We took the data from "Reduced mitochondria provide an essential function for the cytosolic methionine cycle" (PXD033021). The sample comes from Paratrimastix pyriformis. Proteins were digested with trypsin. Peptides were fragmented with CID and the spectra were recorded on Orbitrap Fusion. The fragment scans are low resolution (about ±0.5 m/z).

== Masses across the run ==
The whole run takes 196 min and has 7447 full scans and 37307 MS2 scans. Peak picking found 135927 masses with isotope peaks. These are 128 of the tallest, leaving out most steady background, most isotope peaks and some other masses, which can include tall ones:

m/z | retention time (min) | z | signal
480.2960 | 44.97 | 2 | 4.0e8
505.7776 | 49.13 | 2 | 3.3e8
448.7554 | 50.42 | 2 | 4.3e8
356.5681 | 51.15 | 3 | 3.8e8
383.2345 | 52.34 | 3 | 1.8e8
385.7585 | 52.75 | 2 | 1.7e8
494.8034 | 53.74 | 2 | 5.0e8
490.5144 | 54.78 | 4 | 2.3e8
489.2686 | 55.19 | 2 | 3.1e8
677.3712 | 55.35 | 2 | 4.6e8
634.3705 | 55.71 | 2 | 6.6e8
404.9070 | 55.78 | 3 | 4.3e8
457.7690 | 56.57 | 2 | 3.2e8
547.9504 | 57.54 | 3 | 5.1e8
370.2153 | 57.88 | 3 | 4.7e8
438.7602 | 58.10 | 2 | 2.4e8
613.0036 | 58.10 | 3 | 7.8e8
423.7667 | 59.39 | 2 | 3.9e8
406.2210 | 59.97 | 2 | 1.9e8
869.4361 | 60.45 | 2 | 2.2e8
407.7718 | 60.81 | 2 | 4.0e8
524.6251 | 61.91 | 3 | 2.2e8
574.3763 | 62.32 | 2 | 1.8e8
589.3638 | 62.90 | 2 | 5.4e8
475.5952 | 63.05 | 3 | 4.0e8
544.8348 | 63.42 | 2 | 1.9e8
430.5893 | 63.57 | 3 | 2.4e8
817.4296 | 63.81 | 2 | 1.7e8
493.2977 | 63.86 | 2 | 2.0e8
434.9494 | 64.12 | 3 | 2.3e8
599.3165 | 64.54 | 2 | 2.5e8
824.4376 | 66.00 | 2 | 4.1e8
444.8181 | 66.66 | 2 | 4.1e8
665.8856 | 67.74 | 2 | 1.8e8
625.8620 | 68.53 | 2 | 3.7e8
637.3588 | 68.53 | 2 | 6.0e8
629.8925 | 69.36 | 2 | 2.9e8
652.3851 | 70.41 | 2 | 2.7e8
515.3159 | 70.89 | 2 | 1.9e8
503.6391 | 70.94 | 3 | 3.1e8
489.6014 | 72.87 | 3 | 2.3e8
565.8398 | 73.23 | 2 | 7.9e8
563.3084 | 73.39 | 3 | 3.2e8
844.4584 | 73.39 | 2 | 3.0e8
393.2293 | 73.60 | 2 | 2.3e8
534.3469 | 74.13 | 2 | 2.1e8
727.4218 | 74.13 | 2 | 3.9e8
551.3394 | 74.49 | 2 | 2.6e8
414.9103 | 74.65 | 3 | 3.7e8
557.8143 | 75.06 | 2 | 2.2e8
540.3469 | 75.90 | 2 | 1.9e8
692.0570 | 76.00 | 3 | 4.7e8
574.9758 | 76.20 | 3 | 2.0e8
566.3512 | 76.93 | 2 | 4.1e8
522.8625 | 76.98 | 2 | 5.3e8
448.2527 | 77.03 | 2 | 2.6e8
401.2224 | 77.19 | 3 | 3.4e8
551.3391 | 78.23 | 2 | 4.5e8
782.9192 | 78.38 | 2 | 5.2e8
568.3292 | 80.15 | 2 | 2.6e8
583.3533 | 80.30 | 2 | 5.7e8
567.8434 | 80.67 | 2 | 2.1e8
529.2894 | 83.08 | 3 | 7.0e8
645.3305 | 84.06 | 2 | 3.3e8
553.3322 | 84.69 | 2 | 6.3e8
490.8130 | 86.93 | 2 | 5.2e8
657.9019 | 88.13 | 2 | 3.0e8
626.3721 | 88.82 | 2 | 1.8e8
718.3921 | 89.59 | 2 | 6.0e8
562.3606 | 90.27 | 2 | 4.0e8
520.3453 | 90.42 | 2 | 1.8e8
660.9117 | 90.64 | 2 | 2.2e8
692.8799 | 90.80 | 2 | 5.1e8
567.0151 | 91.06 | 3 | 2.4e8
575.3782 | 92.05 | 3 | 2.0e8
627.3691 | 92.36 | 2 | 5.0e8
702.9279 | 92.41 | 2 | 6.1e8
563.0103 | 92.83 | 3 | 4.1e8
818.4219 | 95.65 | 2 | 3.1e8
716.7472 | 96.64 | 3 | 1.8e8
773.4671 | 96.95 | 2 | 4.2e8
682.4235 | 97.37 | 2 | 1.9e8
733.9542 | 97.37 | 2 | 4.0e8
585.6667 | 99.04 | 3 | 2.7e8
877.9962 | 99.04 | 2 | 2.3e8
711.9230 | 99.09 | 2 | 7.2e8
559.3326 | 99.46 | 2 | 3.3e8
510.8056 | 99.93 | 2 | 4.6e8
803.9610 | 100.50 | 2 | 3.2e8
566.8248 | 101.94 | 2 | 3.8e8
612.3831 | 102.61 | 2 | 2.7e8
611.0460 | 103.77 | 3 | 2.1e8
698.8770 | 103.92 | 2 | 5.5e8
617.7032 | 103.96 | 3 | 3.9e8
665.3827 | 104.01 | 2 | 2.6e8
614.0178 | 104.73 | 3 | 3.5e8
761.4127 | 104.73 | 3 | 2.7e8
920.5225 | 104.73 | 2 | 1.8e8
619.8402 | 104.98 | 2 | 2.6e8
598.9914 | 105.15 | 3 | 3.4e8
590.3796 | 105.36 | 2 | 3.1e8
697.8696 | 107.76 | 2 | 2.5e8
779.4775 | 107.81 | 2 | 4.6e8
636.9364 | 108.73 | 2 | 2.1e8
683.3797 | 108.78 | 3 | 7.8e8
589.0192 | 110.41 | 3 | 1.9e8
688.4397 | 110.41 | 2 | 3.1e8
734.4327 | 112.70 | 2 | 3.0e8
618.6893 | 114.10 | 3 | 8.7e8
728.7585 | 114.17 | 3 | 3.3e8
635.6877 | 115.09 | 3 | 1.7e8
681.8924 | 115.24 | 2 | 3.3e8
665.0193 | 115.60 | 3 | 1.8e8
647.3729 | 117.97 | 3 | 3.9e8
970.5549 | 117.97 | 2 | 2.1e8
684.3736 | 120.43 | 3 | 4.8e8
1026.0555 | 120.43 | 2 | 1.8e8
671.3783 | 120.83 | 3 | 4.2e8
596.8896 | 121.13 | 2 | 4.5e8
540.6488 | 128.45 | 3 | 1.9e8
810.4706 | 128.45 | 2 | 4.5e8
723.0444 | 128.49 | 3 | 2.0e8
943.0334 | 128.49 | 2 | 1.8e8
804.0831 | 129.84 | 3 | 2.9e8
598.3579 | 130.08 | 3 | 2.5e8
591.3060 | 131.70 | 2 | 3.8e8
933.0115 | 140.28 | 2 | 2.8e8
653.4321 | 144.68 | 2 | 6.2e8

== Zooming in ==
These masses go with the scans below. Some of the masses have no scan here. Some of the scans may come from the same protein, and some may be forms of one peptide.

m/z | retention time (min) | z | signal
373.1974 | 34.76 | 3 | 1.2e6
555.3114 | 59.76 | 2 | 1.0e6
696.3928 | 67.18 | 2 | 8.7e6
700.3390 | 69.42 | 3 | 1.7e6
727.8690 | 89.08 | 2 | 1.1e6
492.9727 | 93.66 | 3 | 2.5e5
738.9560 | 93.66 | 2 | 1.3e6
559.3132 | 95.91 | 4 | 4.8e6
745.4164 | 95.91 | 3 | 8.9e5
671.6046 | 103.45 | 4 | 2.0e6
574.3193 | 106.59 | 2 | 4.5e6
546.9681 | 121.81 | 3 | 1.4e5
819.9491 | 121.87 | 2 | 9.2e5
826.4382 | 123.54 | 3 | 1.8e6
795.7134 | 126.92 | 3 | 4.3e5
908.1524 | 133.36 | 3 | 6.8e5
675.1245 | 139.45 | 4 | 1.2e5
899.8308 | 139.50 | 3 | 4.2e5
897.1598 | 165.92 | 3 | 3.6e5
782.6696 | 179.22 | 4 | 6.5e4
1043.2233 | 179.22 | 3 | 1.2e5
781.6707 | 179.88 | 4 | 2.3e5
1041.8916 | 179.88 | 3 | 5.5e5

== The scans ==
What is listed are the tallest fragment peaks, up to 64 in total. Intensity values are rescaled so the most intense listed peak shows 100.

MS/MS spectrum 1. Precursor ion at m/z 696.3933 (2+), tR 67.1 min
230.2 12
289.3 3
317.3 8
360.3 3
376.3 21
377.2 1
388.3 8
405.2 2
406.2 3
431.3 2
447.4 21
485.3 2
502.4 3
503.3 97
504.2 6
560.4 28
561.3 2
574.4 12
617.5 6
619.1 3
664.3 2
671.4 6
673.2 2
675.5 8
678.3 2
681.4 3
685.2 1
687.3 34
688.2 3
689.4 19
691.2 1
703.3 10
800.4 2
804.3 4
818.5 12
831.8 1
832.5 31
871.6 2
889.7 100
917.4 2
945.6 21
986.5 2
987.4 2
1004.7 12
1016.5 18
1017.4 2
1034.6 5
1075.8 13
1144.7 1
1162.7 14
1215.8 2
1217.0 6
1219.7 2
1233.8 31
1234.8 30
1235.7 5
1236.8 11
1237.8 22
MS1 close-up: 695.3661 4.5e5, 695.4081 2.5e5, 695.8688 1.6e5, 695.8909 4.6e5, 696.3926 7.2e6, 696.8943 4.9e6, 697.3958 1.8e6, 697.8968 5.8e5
Best match: (tmt)-SADAEELAK(tmt) (prob. 99%)
Fragment annotation: 289.3 [a1] | 317.3 [b1] | 360.3 [a2] | 376.3 [y1] | 377.2 [y1 13C] | 388.3 [b2] | 447.4 [y2] | 485.3 [b3-H2O] | 503.3 [b3] | 504.2 [b3 13C] | 560.4 [y3] | 561.3 [y3 13C] | 574.4 [b4] | 671.4 [y4-H2O] | 687.3 [prec-H2O²⁺] | 689.4 [y4] | 703.3 [b5] | 818.5 [y5] | 832.5 [b6] | 889.7 [y6] | 945.6 [b7] | 1004.7 [y7] | 1016.5 [b8] | 1017.4 [b8 13C] | 1075.8 [y8]

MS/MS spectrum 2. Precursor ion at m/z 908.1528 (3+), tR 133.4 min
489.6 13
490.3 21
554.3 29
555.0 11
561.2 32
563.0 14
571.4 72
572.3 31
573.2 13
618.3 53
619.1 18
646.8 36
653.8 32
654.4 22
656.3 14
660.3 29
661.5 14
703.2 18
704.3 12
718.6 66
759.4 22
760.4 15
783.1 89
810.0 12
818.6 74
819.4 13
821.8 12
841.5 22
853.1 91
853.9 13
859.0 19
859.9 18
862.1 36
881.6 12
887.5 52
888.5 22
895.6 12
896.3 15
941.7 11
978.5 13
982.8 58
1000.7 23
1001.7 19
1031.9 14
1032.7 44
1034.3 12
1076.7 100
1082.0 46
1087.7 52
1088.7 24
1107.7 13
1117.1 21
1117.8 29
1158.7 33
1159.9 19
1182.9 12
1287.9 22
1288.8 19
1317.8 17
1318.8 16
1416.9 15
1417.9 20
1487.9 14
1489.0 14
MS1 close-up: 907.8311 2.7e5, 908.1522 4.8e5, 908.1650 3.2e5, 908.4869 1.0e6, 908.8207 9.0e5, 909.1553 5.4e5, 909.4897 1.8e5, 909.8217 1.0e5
Best match: (tmt)-LLAEGQHEQAEEASLQVVAMALR (prob. 99%)
Fragment annotation: 490.3 [y4] | 554.3 [b8²⁺] | 561.2 [y5] | 618.3 [b9²⁺] | 653.8 [b10²⁺] | 656.3 [b4] | 660.3 [y6] | 661.5 [y6 13C] | 718.6 [b11²⁺] | 759.4 [y7] | 783.1 [b12²⁺] | 818.6 [b13²⁺] | 841.5 [b6] | 853.1 [b14-H2O²⁺] | 862.1 [b14²⁺] | 887.5 [y8] | 888.5 [y8 13C] | 941.7 [y17²⁺] | 978.5 [b7] | 982.8 [b16²⁺] | 1000.7 [y9] | 1031.9 [b17²⁺] | 1034.3 [y19²⁺] | 1082.0 [b18²⁺] | 1087.7 [y10] | 1088.7 [y10 13C] | 1107.7 [b8] | 1117.1 [b19²⁺] | 1158.7 [y11] | 1182.9 [b20²⁺] | 1287.9 [y12] | 1288.8 [y12 13C] | 1416.9 [y13] | 1487.9 [y14] | 1489.0 [y14 13C]

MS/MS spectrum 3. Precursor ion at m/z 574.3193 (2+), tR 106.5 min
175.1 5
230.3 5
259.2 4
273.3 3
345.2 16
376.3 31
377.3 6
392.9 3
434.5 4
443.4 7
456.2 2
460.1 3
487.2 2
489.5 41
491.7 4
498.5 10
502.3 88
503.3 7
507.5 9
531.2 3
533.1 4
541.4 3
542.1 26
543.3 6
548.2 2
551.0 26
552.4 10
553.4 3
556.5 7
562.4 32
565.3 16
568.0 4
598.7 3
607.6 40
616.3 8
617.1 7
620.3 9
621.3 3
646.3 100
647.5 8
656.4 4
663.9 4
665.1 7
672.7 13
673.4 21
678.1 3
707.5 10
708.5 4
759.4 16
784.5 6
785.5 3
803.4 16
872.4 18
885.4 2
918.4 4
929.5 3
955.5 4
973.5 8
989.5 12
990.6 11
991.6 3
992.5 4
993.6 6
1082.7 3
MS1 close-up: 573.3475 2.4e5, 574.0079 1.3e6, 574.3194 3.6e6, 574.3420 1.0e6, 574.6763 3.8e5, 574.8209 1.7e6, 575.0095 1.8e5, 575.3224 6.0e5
Best match: (tmt)-DWDLLTR (prob. 99%)
Fragment annotation: 175.1 [y1] | 259.2 [y2-NH3] | 345.2 [b1] | 502.3 [y4] | 531.2 [b2] | 565.3 [prec-H2O²⁺] | 646.3 [b3] | 647.5 [b3 13C] | 759.4 [b4] | 803.4 [y6] | 872.4 [b5] | 955.5 [b6-H2O] | 973.5 [b6]

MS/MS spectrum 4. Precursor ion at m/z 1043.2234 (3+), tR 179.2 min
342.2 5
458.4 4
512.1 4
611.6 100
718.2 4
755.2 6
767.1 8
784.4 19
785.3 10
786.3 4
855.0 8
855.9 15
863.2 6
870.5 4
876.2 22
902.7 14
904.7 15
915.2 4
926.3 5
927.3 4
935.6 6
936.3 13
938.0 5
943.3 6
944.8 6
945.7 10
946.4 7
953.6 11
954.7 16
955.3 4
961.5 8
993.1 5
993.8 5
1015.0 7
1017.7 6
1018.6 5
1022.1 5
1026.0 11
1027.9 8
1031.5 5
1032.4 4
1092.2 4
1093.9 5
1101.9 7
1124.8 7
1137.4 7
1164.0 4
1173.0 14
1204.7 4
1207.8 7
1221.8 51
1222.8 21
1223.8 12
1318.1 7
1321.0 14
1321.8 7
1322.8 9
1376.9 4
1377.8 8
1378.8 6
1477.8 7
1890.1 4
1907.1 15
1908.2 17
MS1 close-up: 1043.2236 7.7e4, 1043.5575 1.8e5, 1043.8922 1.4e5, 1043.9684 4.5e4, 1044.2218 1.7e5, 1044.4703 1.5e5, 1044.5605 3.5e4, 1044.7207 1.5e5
Best match: (tmt)-VLVDVFDW(kyn)LGPDESTPPTAAPTQVALR (prob. 90%)
Fragment annotation: 458.4 [y4] | 611.6 [y12²⁺] | 784.4 [y7] | 785.3 [y7 13C] | 855.9 [y8] | 876.2 [y17²⁺] | 902.7 [b6] | 904.7 [y18²⁺] | 961.5 [y19²⁺] | 993.8 [b16-H2O²⁺] | 1017.7 [b7] | 1027.9 [y10] | 1101.9 [b18²⁺] | 1124.8 [y11] | 1137.4 [b19²⁺] | 1164.0 [b20-H2O²⁺] | 1173.0 [b20²⁺] | 1207.8 [b8] | 1221.8 [y12] | 1222.8 [y12 13C] | 1321.0 [b9] | 1322.8 [y13] | 1377.8 [b10] | 1378.8 [b10 13C] | 1907.1 [b15] | 1908.2 [b15 13C]

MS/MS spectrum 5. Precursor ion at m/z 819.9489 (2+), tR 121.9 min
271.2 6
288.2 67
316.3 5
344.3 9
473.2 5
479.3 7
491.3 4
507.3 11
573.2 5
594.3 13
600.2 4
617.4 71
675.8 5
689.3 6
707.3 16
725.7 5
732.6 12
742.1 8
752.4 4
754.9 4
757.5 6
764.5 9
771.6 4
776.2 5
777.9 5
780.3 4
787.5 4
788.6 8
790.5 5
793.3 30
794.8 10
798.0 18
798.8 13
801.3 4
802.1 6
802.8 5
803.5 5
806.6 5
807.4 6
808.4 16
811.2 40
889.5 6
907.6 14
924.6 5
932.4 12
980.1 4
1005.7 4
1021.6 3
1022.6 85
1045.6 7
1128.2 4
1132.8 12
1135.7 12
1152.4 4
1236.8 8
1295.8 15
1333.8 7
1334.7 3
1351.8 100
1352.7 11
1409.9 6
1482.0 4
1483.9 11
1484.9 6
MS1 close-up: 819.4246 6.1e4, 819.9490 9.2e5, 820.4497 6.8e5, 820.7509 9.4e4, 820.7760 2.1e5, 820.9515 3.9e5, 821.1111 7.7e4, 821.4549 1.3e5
Best match: (tmt)-NYSLTVDLTDLR (prob. 99%)
Fragment annotation: 271.2 [y2-NH3] | 288.2 [y2] | 316.3 [a1] | 344.3 [b1] | 479.3 [a2] | 507.3 [b2] | 594.3 [b3] | 617.4 [y5] | 689.3 [b4-H2O] | 707.3 [b4] | 732.6 [y6] | 790.5 [b5-H2O] | 808.4 [b5] | 811.2 [prec-H2O²⁺] | 889.5 [b6-H2O] | 907.6 [b6] | 932.4 [y8] | 1022.6 [b7] | 1045.6 [y9] | 1132.8 [y10] | 1135.7 [b8] | 1236.8 [b9] | 1295.8 [y11] | 1333.8 [b10-H2O] | 1351.8 [b10] | 1352.7 [b10 13C]

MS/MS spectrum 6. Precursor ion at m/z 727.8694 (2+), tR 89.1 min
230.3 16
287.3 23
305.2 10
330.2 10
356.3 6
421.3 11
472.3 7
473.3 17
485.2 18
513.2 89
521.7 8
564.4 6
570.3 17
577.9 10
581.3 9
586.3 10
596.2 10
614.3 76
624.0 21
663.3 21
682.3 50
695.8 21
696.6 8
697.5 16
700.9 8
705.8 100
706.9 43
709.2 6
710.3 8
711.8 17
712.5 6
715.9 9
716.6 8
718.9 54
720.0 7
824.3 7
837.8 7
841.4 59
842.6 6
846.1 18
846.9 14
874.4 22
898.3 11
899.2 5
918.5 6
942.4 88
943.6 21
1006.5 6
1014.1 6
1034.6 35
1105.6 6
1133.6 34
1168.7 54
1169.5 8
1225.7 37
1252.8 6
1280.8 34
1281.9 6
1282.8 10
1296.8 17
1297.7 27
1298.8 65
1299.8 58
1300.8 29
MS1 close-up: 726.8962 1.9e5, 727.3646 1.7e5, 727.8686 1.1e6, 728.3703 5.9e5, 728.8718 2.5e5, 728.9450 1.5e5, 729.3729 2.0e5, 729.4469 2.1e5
Best match: (tmt)-GPETPYC(cam)VFR (prob. 99%)
Fragment annotation: 287.3 [b1] | 305.2 [y2-NH3] | 356.3 [a2] | 421.3 [y3] | 485.2 [a3] | 513.2 [b3] | 564.4 [y4-NH3] | 581.3 [y4] | 586.3 [a4] | 596.2 [b4-H2O] | 614.3 [b4] | 718.9 [prec-H2O²⁺] | 824.3 [y6-NH3] | 841.4 [y6] | 874.4 [b6] | 942.4 [y7] | 943.6 [y7 13C] | 1006.5 [a7] | 1034.6 [b7] | 1105.6 [a8] | 1133.6 [b8] | 1168.7 [y9] | 1169.5 [y9 13C] | 1252.8 [a9] | 1280.8 [b9] | 1281.9 [b9 13C]

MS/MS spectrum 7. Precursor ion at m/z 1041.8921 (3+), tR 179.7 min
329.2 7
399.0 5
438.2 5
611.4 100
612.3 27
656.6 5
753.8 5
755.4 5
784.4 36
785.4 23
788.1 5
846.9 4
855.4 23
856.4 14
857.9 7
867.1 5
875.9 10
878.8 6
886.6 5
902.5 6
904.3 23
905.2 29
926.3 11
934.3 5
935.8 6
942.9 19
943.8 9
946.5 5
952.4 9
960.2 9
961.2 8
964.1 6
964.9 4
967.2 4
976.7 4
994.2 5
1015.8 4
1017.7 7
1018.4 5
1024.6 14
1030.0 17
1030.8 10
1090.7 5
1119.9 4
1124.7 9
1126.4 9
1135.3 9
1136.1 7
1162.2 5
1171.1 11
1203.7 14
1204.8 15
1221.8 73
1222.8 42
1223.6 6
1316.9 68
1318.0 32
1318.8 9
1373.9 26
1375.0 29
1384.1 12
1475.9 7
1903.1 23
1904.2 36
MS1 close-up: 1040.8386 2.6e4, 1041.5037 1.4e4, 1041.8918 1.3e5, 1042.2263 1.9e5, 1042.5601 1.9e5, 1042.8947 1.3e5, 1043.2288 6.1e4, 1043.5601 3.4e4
Compared with scan 4, this peptide measures about 3.99 Da lighter. Recurring here: that scan's b6, b7, y7, y11, y12, y12²⁺ and y17²⁺. Moved by the same mass, divided by the ion's charge: scan 4's b8 to 1203.7, b9 to 1316.9, b10 to 1373.9, b15 to 1903.1, b19²⁺ to 1135.3.
Best match: (tmt)-VLVDVFDWLGPDESTPPTAAPTQVALR (prob. 99%)
Fragment annotation: 329.2 [b1] | 611.4 [y12²⁺] | 656.6 [b4] | 755.4 [b5] | 784.4 [y7] | 785.4 [y7 13C] | 855.4 [y8] | 856.4 [y8 13C] | 867.1 [y17-H2O²⁺] | 875.9 [y17²⁺] | 902.5 [b6] | 952.4 [b15²⁺ or y19-H2O²⁺] | 1017.7 [b7] | 1090.7 [b18-H2O²⁺] | 1124.7 [y11] | 1126.4 [b19-H2O²⁺] | 1135.3 [b19²⁺] | 1171.1 [b20²⁺] | 1203.7 [b8] | 1204.8 [y12-NH3] | 1221.8 [y12] | 1222.8 [y12 13C] | 1316.9 [b9] | 1318.0 [b9 13C] | 1373.9 [b10] | 1903.1 [b15]

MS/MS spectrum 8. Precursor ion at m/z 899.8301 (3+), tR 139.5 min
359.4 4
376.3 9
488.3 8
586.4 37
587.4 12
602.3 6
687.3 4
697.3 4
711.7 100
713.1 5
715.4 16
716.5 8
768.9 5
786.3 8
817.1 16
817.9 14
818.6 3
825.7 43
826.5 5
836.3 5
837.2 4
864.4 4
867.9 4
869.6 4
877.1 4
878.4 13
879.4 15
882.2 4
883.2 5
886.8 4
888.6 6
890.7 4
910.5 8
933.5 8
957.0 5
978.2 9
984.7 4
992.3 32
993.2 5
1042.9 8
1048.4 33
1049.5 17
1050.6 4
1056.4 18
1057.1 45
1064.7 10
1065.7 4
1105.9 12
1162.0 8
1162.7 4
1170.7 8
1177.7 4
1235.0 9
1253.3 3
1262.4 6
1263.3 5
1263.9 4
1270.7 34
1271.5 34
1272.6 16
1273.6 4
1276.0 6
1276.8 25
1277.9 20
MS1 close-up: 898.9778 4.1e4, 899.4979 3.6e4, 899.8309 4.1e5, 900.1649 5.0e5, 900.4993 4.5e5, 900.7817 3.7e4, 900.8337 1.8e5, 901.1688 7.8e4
Best match: (tmt)-EENLAFDIDK(tmt)WYEPLK(tmt) (prob. 99%)
Fragment annotation: 376.3 [y1] | 488.3 [b2] | 586.4 [y3] | 587.4 [y3 13C] | 602.3 [b3] | 711.7 [y7²⁺] | 715.4 [y4 or b4] | 768.9 [y8²⁺] | 786.3 [b5] | 817.9 [b10²⁺] | 825.7 [y9²⁺] | 878.4 [y5] | 883.2 [y10²⁺] | 910.5 [b11²⁺] | 933.5 [b6] | 992.3 [y12²⁺ or b12²⁺] | 1048.4 [b7 or y13²⁺] | 1056.4 [b13²⁺] | 1064.7 [y6] | 1065.7 [y6 13C] | 1105.9 [y14²⁺] | 1276.8 [b9] | 1277.9 [b9 13C]

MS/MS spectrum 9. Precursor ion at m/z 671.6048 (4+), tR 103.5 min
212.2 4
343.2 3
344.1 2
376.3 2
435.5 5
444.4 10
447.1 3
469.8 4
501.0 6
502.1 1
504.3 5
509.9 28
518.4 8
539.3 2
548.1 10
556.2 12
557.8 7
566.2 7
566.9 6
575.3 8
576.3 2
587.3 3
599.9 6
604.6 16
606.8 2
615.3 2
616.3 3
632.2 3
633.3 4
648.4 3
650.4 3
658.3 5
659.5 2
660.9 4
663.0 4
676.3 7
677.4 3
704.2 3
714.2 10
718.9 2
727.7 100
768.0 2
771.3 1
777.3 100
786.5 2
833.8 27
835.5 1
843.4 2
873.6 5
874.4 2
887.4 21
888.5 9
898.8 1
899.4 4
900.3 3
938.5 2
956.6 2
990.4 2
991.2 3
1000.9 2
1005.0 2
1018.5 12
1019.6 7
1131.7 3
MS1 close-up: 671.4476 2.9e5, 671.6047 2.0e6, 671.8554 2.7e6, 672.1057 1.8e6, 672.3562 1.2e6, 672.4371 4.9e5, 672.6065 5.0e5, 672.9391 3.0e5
Best match: (tmt)-DTETPNMLVDMIRPHAEQK(tmt) (prob. 99%)
Fragment annotation: 376.3 [y1] | 444.4 [b6²⁺] | 469.8 [y6²⁺] | 504.3 [y2] | 509.9 [b7²⁺] | 548.1 [y7²⁺] | 556.2 [y12³⁺] | 575.3 [b3] | 576.3 [b3 13C] | 604.6 [y8²⁺] | 633.3 [y3] | 658.3 [b4-H2O] | 659.5 [b4-H2O 13C] | 676.3 [b4] | 677.4 [b4 13C] | 727.7 [y10²⁺ or b17³⁺] | 777.3 [y11²⁺] | 833.8 [y12²⁺] | 873.6 [b13²⁺] | 887.4 [b6] | 888.5 [b6 13C] | 938.5 [y6] | 1018.5 [b7] | 1019.6 [b7 13C]

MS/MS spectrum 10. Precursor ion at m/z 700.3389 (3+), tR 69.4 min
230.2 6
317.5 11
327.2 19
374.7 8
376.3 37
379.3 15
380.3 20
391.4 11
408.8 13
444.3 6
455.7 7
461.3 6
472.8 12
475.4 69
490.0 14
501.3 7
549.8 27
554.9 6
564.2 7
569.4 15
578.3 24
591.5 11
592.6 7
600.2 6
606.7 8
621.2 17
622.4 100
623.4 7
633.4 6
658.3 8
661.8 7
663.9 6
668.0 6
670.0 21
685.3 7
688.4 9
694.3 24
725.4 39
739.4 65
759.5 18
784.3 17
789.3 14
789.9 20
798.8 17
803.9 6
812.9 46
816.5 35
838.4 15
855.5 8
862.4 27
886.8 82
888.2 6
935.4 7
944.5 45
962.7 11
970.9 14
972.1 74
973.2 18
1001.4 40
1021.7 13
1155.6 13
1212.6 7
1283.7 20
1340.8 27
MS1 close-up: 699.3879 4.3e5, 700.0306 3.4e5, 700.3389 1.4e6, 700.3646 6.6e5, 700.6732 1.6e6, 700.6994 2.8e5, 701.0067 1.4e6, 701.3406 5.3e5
Best match: (tmt)-C(cam)AC(cam)YC(cam)GPGGAGHFVK(tmt) (prob. 99%)
Fragment annotation: 376.3 [y1] | 380.3 [y4²⁺] | 408.8 [y5²⁺] | 461.3 [b2] | 472.8 [y7²⁺ or b5²⁺] | 475.4 [y2] | 549.8 [b7²⁺ or y9²⁺] | 569.4 [b8-H2O²⁺ or y10-H2O²⁺] | 578.3 [y10²⁺ or b8²⁺] | 606.7 [b9²⁺] | 621.2 [b3] | 622.4 [y3] | 623.4 [y3 13C] | 633.4 [b10-H2O²⁺] | 658.3 [y11²⁺] | 661.8 [b11-H2O²⁺] | 694.3 [prec-H2O³⁺] | 739.4 [b12²⁺] | 759.5 [y4] | 784.3 [b4] | 803.9 [b13-H2O²⁺] | 812.9 [b13²⁺] | 816.5 [y5] | 855.5 [y14²⁺] | 862.4 [b14²⁺] | 944.5 [y7] | 1001.4 [b6] | 1155.6 [y10] | 1212.6 [b9]

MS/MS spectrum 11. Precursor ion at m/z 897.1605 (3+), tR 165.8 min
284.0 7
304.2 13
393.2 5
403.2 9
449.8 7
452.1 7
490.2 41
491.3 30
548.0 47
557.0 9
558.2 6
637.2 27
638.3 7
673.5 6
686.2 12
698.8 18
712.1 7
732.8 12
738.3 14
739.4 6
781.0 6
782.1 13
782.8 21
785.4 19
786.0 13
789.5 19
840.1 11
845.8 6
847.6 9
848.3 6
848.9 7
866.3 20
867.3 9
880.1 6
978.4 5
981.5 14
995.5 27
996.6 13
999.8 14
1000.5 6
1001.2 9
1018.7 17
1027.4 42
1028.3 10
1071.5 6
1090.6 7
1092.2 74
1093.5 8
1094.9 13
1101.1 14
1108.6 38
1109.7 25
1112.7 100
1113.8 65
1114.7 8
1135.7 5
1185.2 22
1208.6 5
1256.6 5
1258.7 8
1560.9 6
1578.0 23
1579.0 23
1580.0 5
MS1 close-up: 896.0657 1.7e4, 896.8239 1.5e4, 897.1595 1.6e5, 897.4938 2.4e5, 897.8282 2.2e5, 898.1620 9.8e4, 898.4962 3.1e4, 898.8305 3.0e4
Best match: (tmt)-SLQQVLTLPDASVLEQTFSVER (prob. 99%)
Fragment annotation: 304.2 [y2] | 403.2 [y3] | 490.2 [y4] | 557.0 [b8²⁺] | 637.2 [y5] | 638.3 [y5 13C] | 686.2 [b4] | 698.8 [b11²⁺] | 738.3 [y6] | 739.4 [y6 13C] | 785.4 [b5] | 789.5 [y14²⁺] | 845.8 [y15²⁺] | 866.3 [y7] | 867.3 [y7 13C] | 978.4 [y8-NH3] | 981.5 [b7-H2O] | 995.5 [y8] | 996.6 [y8 13C] | 999.8 [b7] | 1027.4 [b17²⁺] | 1090.6 [y9-H2O] | 1101.1 [b18²⁺] | 1108.6 [y9] | 1109.7 [y9 13C] | 1112.7 [b8] | 1113.8 [b8 13C] | 1578.0 [y14] | 1579.0 [y14 13C]

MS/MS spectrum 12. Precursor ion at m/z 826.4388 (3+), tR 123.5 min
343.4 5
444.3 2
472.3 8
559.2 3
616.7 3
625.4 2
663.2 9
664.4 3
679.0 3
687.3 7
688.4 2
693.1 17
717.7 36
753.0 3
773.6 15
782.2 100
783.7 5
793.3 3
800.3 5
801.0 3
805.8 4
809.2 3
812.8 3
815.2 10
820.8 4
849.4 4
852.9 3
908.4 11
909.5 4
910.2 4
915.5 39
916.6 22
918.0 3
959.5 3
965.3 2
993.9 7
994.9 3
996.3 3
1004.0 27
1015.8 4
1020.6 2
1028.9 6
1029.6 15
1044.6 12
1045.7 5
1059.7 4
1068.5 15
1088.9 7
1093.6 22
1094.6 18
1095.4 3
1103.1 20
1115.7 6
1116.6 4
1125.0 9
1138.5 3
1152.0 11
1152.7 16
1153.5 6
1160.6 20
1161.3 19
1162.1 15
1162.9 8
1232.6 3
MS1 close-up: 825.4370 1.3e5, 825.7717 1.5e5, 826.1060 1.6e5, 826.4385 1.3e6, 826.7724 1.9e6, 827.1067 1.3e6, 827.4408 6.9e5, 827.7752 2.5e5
Best match: (tmt)-LESQLDEAIRPFGENGAFVR (prob. 99%)
Fragment annotation: 343.4 [b1] | 444.3 [a2] | 472.3 [b2] | 559.2 [b3] | 625.4 [y11²⁺] | 663.2 [y6] | 687.3 [b4] | 688.4 [b4 13C] | 693.1 [b10²⁺] | 717.7 [y13²⁺] | 782.2 [y14²⁺] | 815.2 [b12²⁺] | 849.4 [y8] | 908.4 [b14²⁺] | 915.5 [b6] | 916.6 [b6 13C] | 965.3 [b15²⁺] | 1004.0 [y18²⁺] | 1044.6 [b7] | 1045.7 [b7 13C] | 1068.5 [y19²⁺] | 1093.6 [y10] | 1094.6 [y10 13C] | 1115.7 [b8] | 1116.6 [b8 13C] | 1152.0 [b19²⁺]

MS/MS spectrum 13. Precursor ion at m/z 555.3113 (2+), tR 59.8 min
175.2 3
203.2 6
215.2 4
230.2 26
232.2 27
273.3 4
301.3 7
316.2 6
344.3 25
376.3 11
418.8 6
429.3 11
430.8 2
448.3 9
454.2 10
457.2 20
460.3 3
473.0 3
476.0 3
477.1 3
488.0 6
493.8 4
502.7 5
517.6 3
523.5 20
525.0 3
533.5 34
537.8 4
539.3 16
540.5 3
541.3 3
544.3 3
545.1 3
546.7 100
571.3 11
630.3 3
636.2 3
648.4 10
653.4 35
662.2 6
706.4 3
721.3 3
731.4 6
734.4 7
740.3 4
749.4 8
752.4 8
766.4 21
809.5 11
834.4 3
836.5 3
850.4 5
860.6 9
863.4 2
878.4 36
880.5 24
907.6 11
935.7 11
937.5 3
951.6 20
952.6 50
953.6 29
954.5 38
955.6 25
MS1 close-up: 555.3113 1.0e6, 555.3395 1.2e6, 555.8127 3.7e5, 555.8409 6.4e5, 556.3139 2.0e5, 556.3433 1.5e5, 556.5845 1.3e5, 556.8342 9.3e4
Best match: (tmt)-AFVTTEGR (prob. 98%)
Fragment annotation: 175.2 [y1] | 215.2 [y2-NH3] | 232.2 [y2] | 301.3 [b1] | 344.3 [y3-NH3] | 448.3 [b2] | 546.7 [prec-H2O²⁺] | 648.4 [b4] | 731.4 [b5-H2O] | 749.4 [b5] | 809.5 [y7] | 860.6 [b6-H2O] | 878.4 [b6]

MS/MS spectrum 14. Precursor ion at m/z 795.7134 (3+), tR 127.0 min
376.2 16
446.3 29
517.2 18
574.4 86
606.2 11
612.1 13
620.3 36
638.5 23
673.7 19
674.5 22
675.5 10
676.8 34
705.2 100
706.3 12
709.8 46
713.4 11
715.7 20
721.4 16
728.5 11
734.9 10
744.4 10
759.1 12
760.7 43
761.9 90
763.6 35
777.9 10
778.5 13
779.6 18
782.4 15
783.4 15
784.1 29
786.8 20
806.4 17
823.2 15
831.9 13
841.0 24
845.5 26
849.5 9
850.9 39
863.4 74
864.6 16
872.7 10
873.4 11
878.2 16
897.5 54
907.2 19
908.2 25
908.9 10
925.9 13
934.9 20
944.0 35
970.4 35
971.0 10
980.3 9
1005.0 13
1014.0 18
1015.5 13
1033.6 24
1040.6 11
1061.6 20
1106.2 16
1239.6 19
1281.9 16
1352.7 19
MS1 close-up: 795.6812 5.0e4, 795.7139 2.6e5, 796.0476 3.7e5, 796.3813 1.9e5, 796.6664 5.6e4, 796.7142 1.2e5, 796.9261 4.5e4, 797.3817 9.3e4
Best match: (tmt)-SENMEC(cam)C(cam)VIGLGTMGASLAR (prob. 99%)
Fragment annotation: 446.3 [y4 or b2] | 517.2 [y5 or y11²⁺] | 574.4 [y6] | 620.3 [b8²⁺] | 705.2 [b10²⁺ or y7] | 761.9 [b11²⁺] | 783.4 [y15²⁺] | 806.4 [y8] | 831.9 [b13-H2O²⁺] | 841.0 [b13²⁺] | 845.5 [y9-H2O] | 863.4 [y9] | 864.6 [y9 13C] | 897.5 [b14-H2O²⁺] | 925.9 [b15-H2O²⁺] | 934.9 [b15²⁺] | 970.4 [y18²⁺ or b16²⁺] | 1005.0 [b17-H2O²⁺] | 1014.0 [b17²⁺] | 1033.6 [y11] | 1061.6 [b18-H2O²⁺] | 1106.2 [b19²⁺] | 1239.6 [b8] | 1352.7 [b9]

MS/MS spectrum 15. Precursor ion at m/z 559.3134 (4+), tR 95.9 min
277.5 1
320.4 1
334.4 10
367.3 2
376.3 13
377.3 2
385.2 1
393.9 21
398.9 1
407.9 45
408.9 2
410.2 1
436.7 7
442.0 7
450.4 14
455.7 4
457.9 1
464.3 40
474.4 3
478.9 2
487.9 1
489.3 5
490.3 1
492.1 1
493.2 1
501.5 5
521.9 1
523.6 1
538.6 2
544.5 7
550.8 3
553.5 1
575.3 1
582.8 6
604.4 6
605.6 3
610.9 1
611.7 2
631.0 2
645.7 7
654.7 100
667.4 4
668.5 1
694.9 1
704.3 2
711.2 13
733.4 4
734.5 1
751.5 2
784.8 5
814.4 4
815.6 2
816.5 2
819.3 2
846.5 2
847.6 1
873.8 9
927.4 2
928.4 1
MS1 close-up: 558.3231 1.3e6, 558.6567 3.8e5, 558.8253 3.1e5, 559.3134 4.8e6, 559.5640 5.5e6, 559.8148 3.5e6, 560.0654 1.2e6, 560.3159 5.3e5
Best match: (tmt)-HEGNFLPVHQLEDLK(tmt) (prob. 99%)
Fragment annotation: 334.4 [b4²⁺] | 376.3 [y1] | 377.3 [y1 13C] | 407.9 [b5²⁺] | 464.3 [b6²⁺] | 489.3 [y2] | 490.3 [y2 13C] | 604.4 [y3] | 605.6 [y3 13C] | 631.0 [b9²⁺] | 654.7 [y9²⁺] | 667.4 [b4] | 668.5 [b4 13C] | 711.2 [y10²⁺] | 733.4 [y4] | 734.5 [y4 13C] | 814.4 [b5] | 815.6 [b5 13C] | 846.5 [y5] | 847.6 [y5 13C] | 873.8 [b13²⁺]

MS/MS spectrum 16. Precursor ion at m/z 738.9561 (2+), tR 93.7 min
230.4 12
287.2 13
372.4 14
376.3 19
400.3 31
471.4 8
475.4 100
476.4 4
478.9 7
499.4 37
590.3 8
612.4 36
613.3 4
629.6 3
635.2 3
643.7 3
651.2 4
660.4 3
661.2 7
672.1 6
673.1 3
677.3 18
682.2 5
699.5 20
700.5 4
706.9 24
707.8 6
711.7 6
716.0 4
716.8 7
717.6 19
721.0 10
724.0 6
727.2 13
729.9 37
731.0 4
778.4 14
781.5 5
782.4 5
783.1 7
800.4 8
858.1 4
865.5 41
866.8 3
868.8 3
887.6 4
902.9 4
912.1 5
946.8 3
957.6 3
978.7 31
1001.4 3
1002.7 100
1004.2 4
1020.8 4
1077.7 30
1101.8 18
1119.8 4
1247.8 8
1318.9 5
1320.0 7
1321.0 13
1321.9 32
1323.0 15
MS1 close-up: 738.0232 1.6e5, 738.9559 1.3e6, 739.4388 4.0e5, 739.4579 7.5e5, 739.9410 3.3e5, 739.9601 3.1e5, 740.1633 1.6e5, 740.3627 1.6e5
Best match: (tmt)-GIVLSTSDVK(tmt) (prob. 99%)
Fragment annotation: 287.2 [b1] | 372.4 [a2] | 376.3 [y1] | 400.3 [b2] | 471.4 [a3] | 475.4 [y2] | 476.4 [y2 13C] | 499.4 [b3] | 590.3 [y3] | 612.4 [b4] | 613.3 [b4 13C] | 660.4 [y4-NH3] | 677.3 [y4] | 699.5 [b5] | 700.5 [b5 13C] | 729.9 [prec-H2O²⁺] | 778.4 [y5] | 800.4 [b6] | 865.5 [y6] | 887.6 [b7] | 978.7 [y7] | 1002.7 [b8] | 1077.7 [y8] | 1101.8 [b9]

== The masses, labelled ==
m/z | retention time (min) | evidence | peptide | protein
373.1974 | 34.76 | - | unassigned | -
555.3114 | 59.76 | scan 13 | (tmt)-AFVTTEGR | 6-phosphogluconate dehydrogenase, decarboxylating (A0ABQ8UR16)
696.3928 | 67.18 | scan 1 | (tmt)-SADAEELAK(tmt) | Cell division cycle protein 123 (A0ABQ8UIP7)
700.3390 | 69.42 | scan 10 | (tmt)-C(cam)AC(cam)YC(cam)GPGGAGHFVK(tmt) | 6-phosphogluconate dehydrogenase, decarboxylating (A0ABQ8UR16)
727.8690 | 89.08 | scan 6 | (tmt)-GPETPYC(cam)VFR | HECT-type E3 ubiquitin transferase (A0ABQ8ULL0)
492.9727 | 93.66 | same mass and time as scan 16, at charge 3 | (tmt)-GIVLSTSDVK(tmt) | DNA replication licensing factor MCM5 (A0ABQ8UED9)
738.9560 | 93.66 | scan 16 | (tmt)-GIVLSTSDVK(tmt) | DNA replication licensing factor MCM5 (A0ABQ8UED9)
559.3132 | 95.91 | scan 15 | (tmt)-HEGNFLPVHQLEDLK(tmt) | 6-phosphogluconate dehydrogenase, decarboxylating (A0ABQ8UR16)
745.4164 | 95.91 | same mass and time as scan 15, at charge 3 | (tmt)-HEGNFLPVHQLEDLK(tmt) | 6-phosphogluconate dehydrogenase, decarboxylating (A0ABQ8UR16)
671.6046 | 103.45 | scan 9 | (tmt)-DTETPNMLVDMIRPHAEQK(tmt) | 6-phosphogluconate dehydrogenase, decarboxylating (A0ABQ8UR16)
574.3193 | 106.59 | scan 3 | (tmt)-DWDLLTR | Cell division cycle protein 123 (A0ABQ8UIP7)
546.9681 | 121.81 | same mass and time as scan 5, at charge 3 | (tmt)-NYSLTVDLTDLR | DNA replication licensing factor MCM5 (A0ABQ8UED9)
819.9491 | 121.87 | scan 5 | (tmt)-NYSLTVDLTDLR | DNA replication licensing factor MCM5 (A0ABQ8UED9)
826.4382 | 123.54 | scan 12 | (tmt)-LESQLDEAIRPFGENGAFVR | Cell division cycle protein 123 (A0ABQ8UIP7)
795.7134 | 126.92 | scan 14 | (tmt)-SENMEC(cam)C(cam)VIGLGTMGASLAR | 6-phosphogluconate dehydrogenase, decarboxylating (A0ABQ8UR16)
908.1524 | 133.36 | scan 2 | (tmt)-LLAEGQHEQAEEASLQVVAMALR | GPI ethanolamine phosphate transferase 1 (A0ABQ8UNJ2)
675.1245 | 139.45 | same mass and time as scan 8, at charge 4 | (tmt)-EENLAFDIDK(tmt)WYEPLK(tmt) | Cell division cycle protein 123 (A0ABQ8UIP7)
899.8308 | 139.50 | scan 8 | (tmt)-EENLAFDIDK(tmt)WYEPLK(tmt) | Cell division cycle protein 123 (A0ABQ8UIP7)
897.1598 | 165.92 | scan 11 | (tmt)-SLQQVLTLPDASVLEQTFSVER | HECT-type E3 ubiquitin transferase (A0ABQ8ULL0)
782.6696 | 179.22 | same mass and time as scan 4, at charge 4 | (tmt)-VLVDVFDW(kyn)LGPDESTPPTAAPTQVALR | Cell division cycle protein 123 (A0ABQ8UIP7)
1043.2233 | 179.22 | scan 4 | (tmt)-VLVDVFDW(kyn)LGPDESTPPTAAPTQVALR | Cell division cycle protein 123 (A0ABQ8UIP7)
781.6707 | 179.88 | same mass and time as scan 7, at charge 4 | (tmt)-VLVDVFDWLGPDESTPPTAAPTQVALR | Cell division cycle protein 123 (A0ABQ8UIP7)
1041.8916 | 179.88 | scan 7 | (tmt)-VLVDVFDWLGPDESTPPTAAPTQVALR | Cell division cycle protein 123 (A0ABQ8UIP7)

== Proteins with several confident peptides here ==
- Scans 1, 3, 4, 7, 8 and 12: 5 peptides of Cell division cycle protein 123 (PAPYR_4889, A0ABQ8UIP7). These scans cover residues 7-22, 57-85, 156-182 and 283-289 of its 401 residues.
- Scans 5 and 16: 2 peptides of DNA replication licensing factor MCM5 (PAPYR_8295, A0ABQ8UED9). These scans cover residues 60-71 and 141-150 of its 251 residues.
- Scans 6 and 11: 2 peptides of HECT-type E3 ubiquitin transferase (PAPYR_6785, A0ABQ8ULL0). These scans cover residues 385-394 and 547-568 of its 754 residues.
- Scans 9, 10, 13, 14 and 15: 5 peptides of 6-phosphogluconate dehydrogenase, decarboxylating (PAPYR_3116, A0ABQ8UR16). These scans cover residues 173-192, 220-234, 342-356, 418-436 and 556-563 of its 651 residues.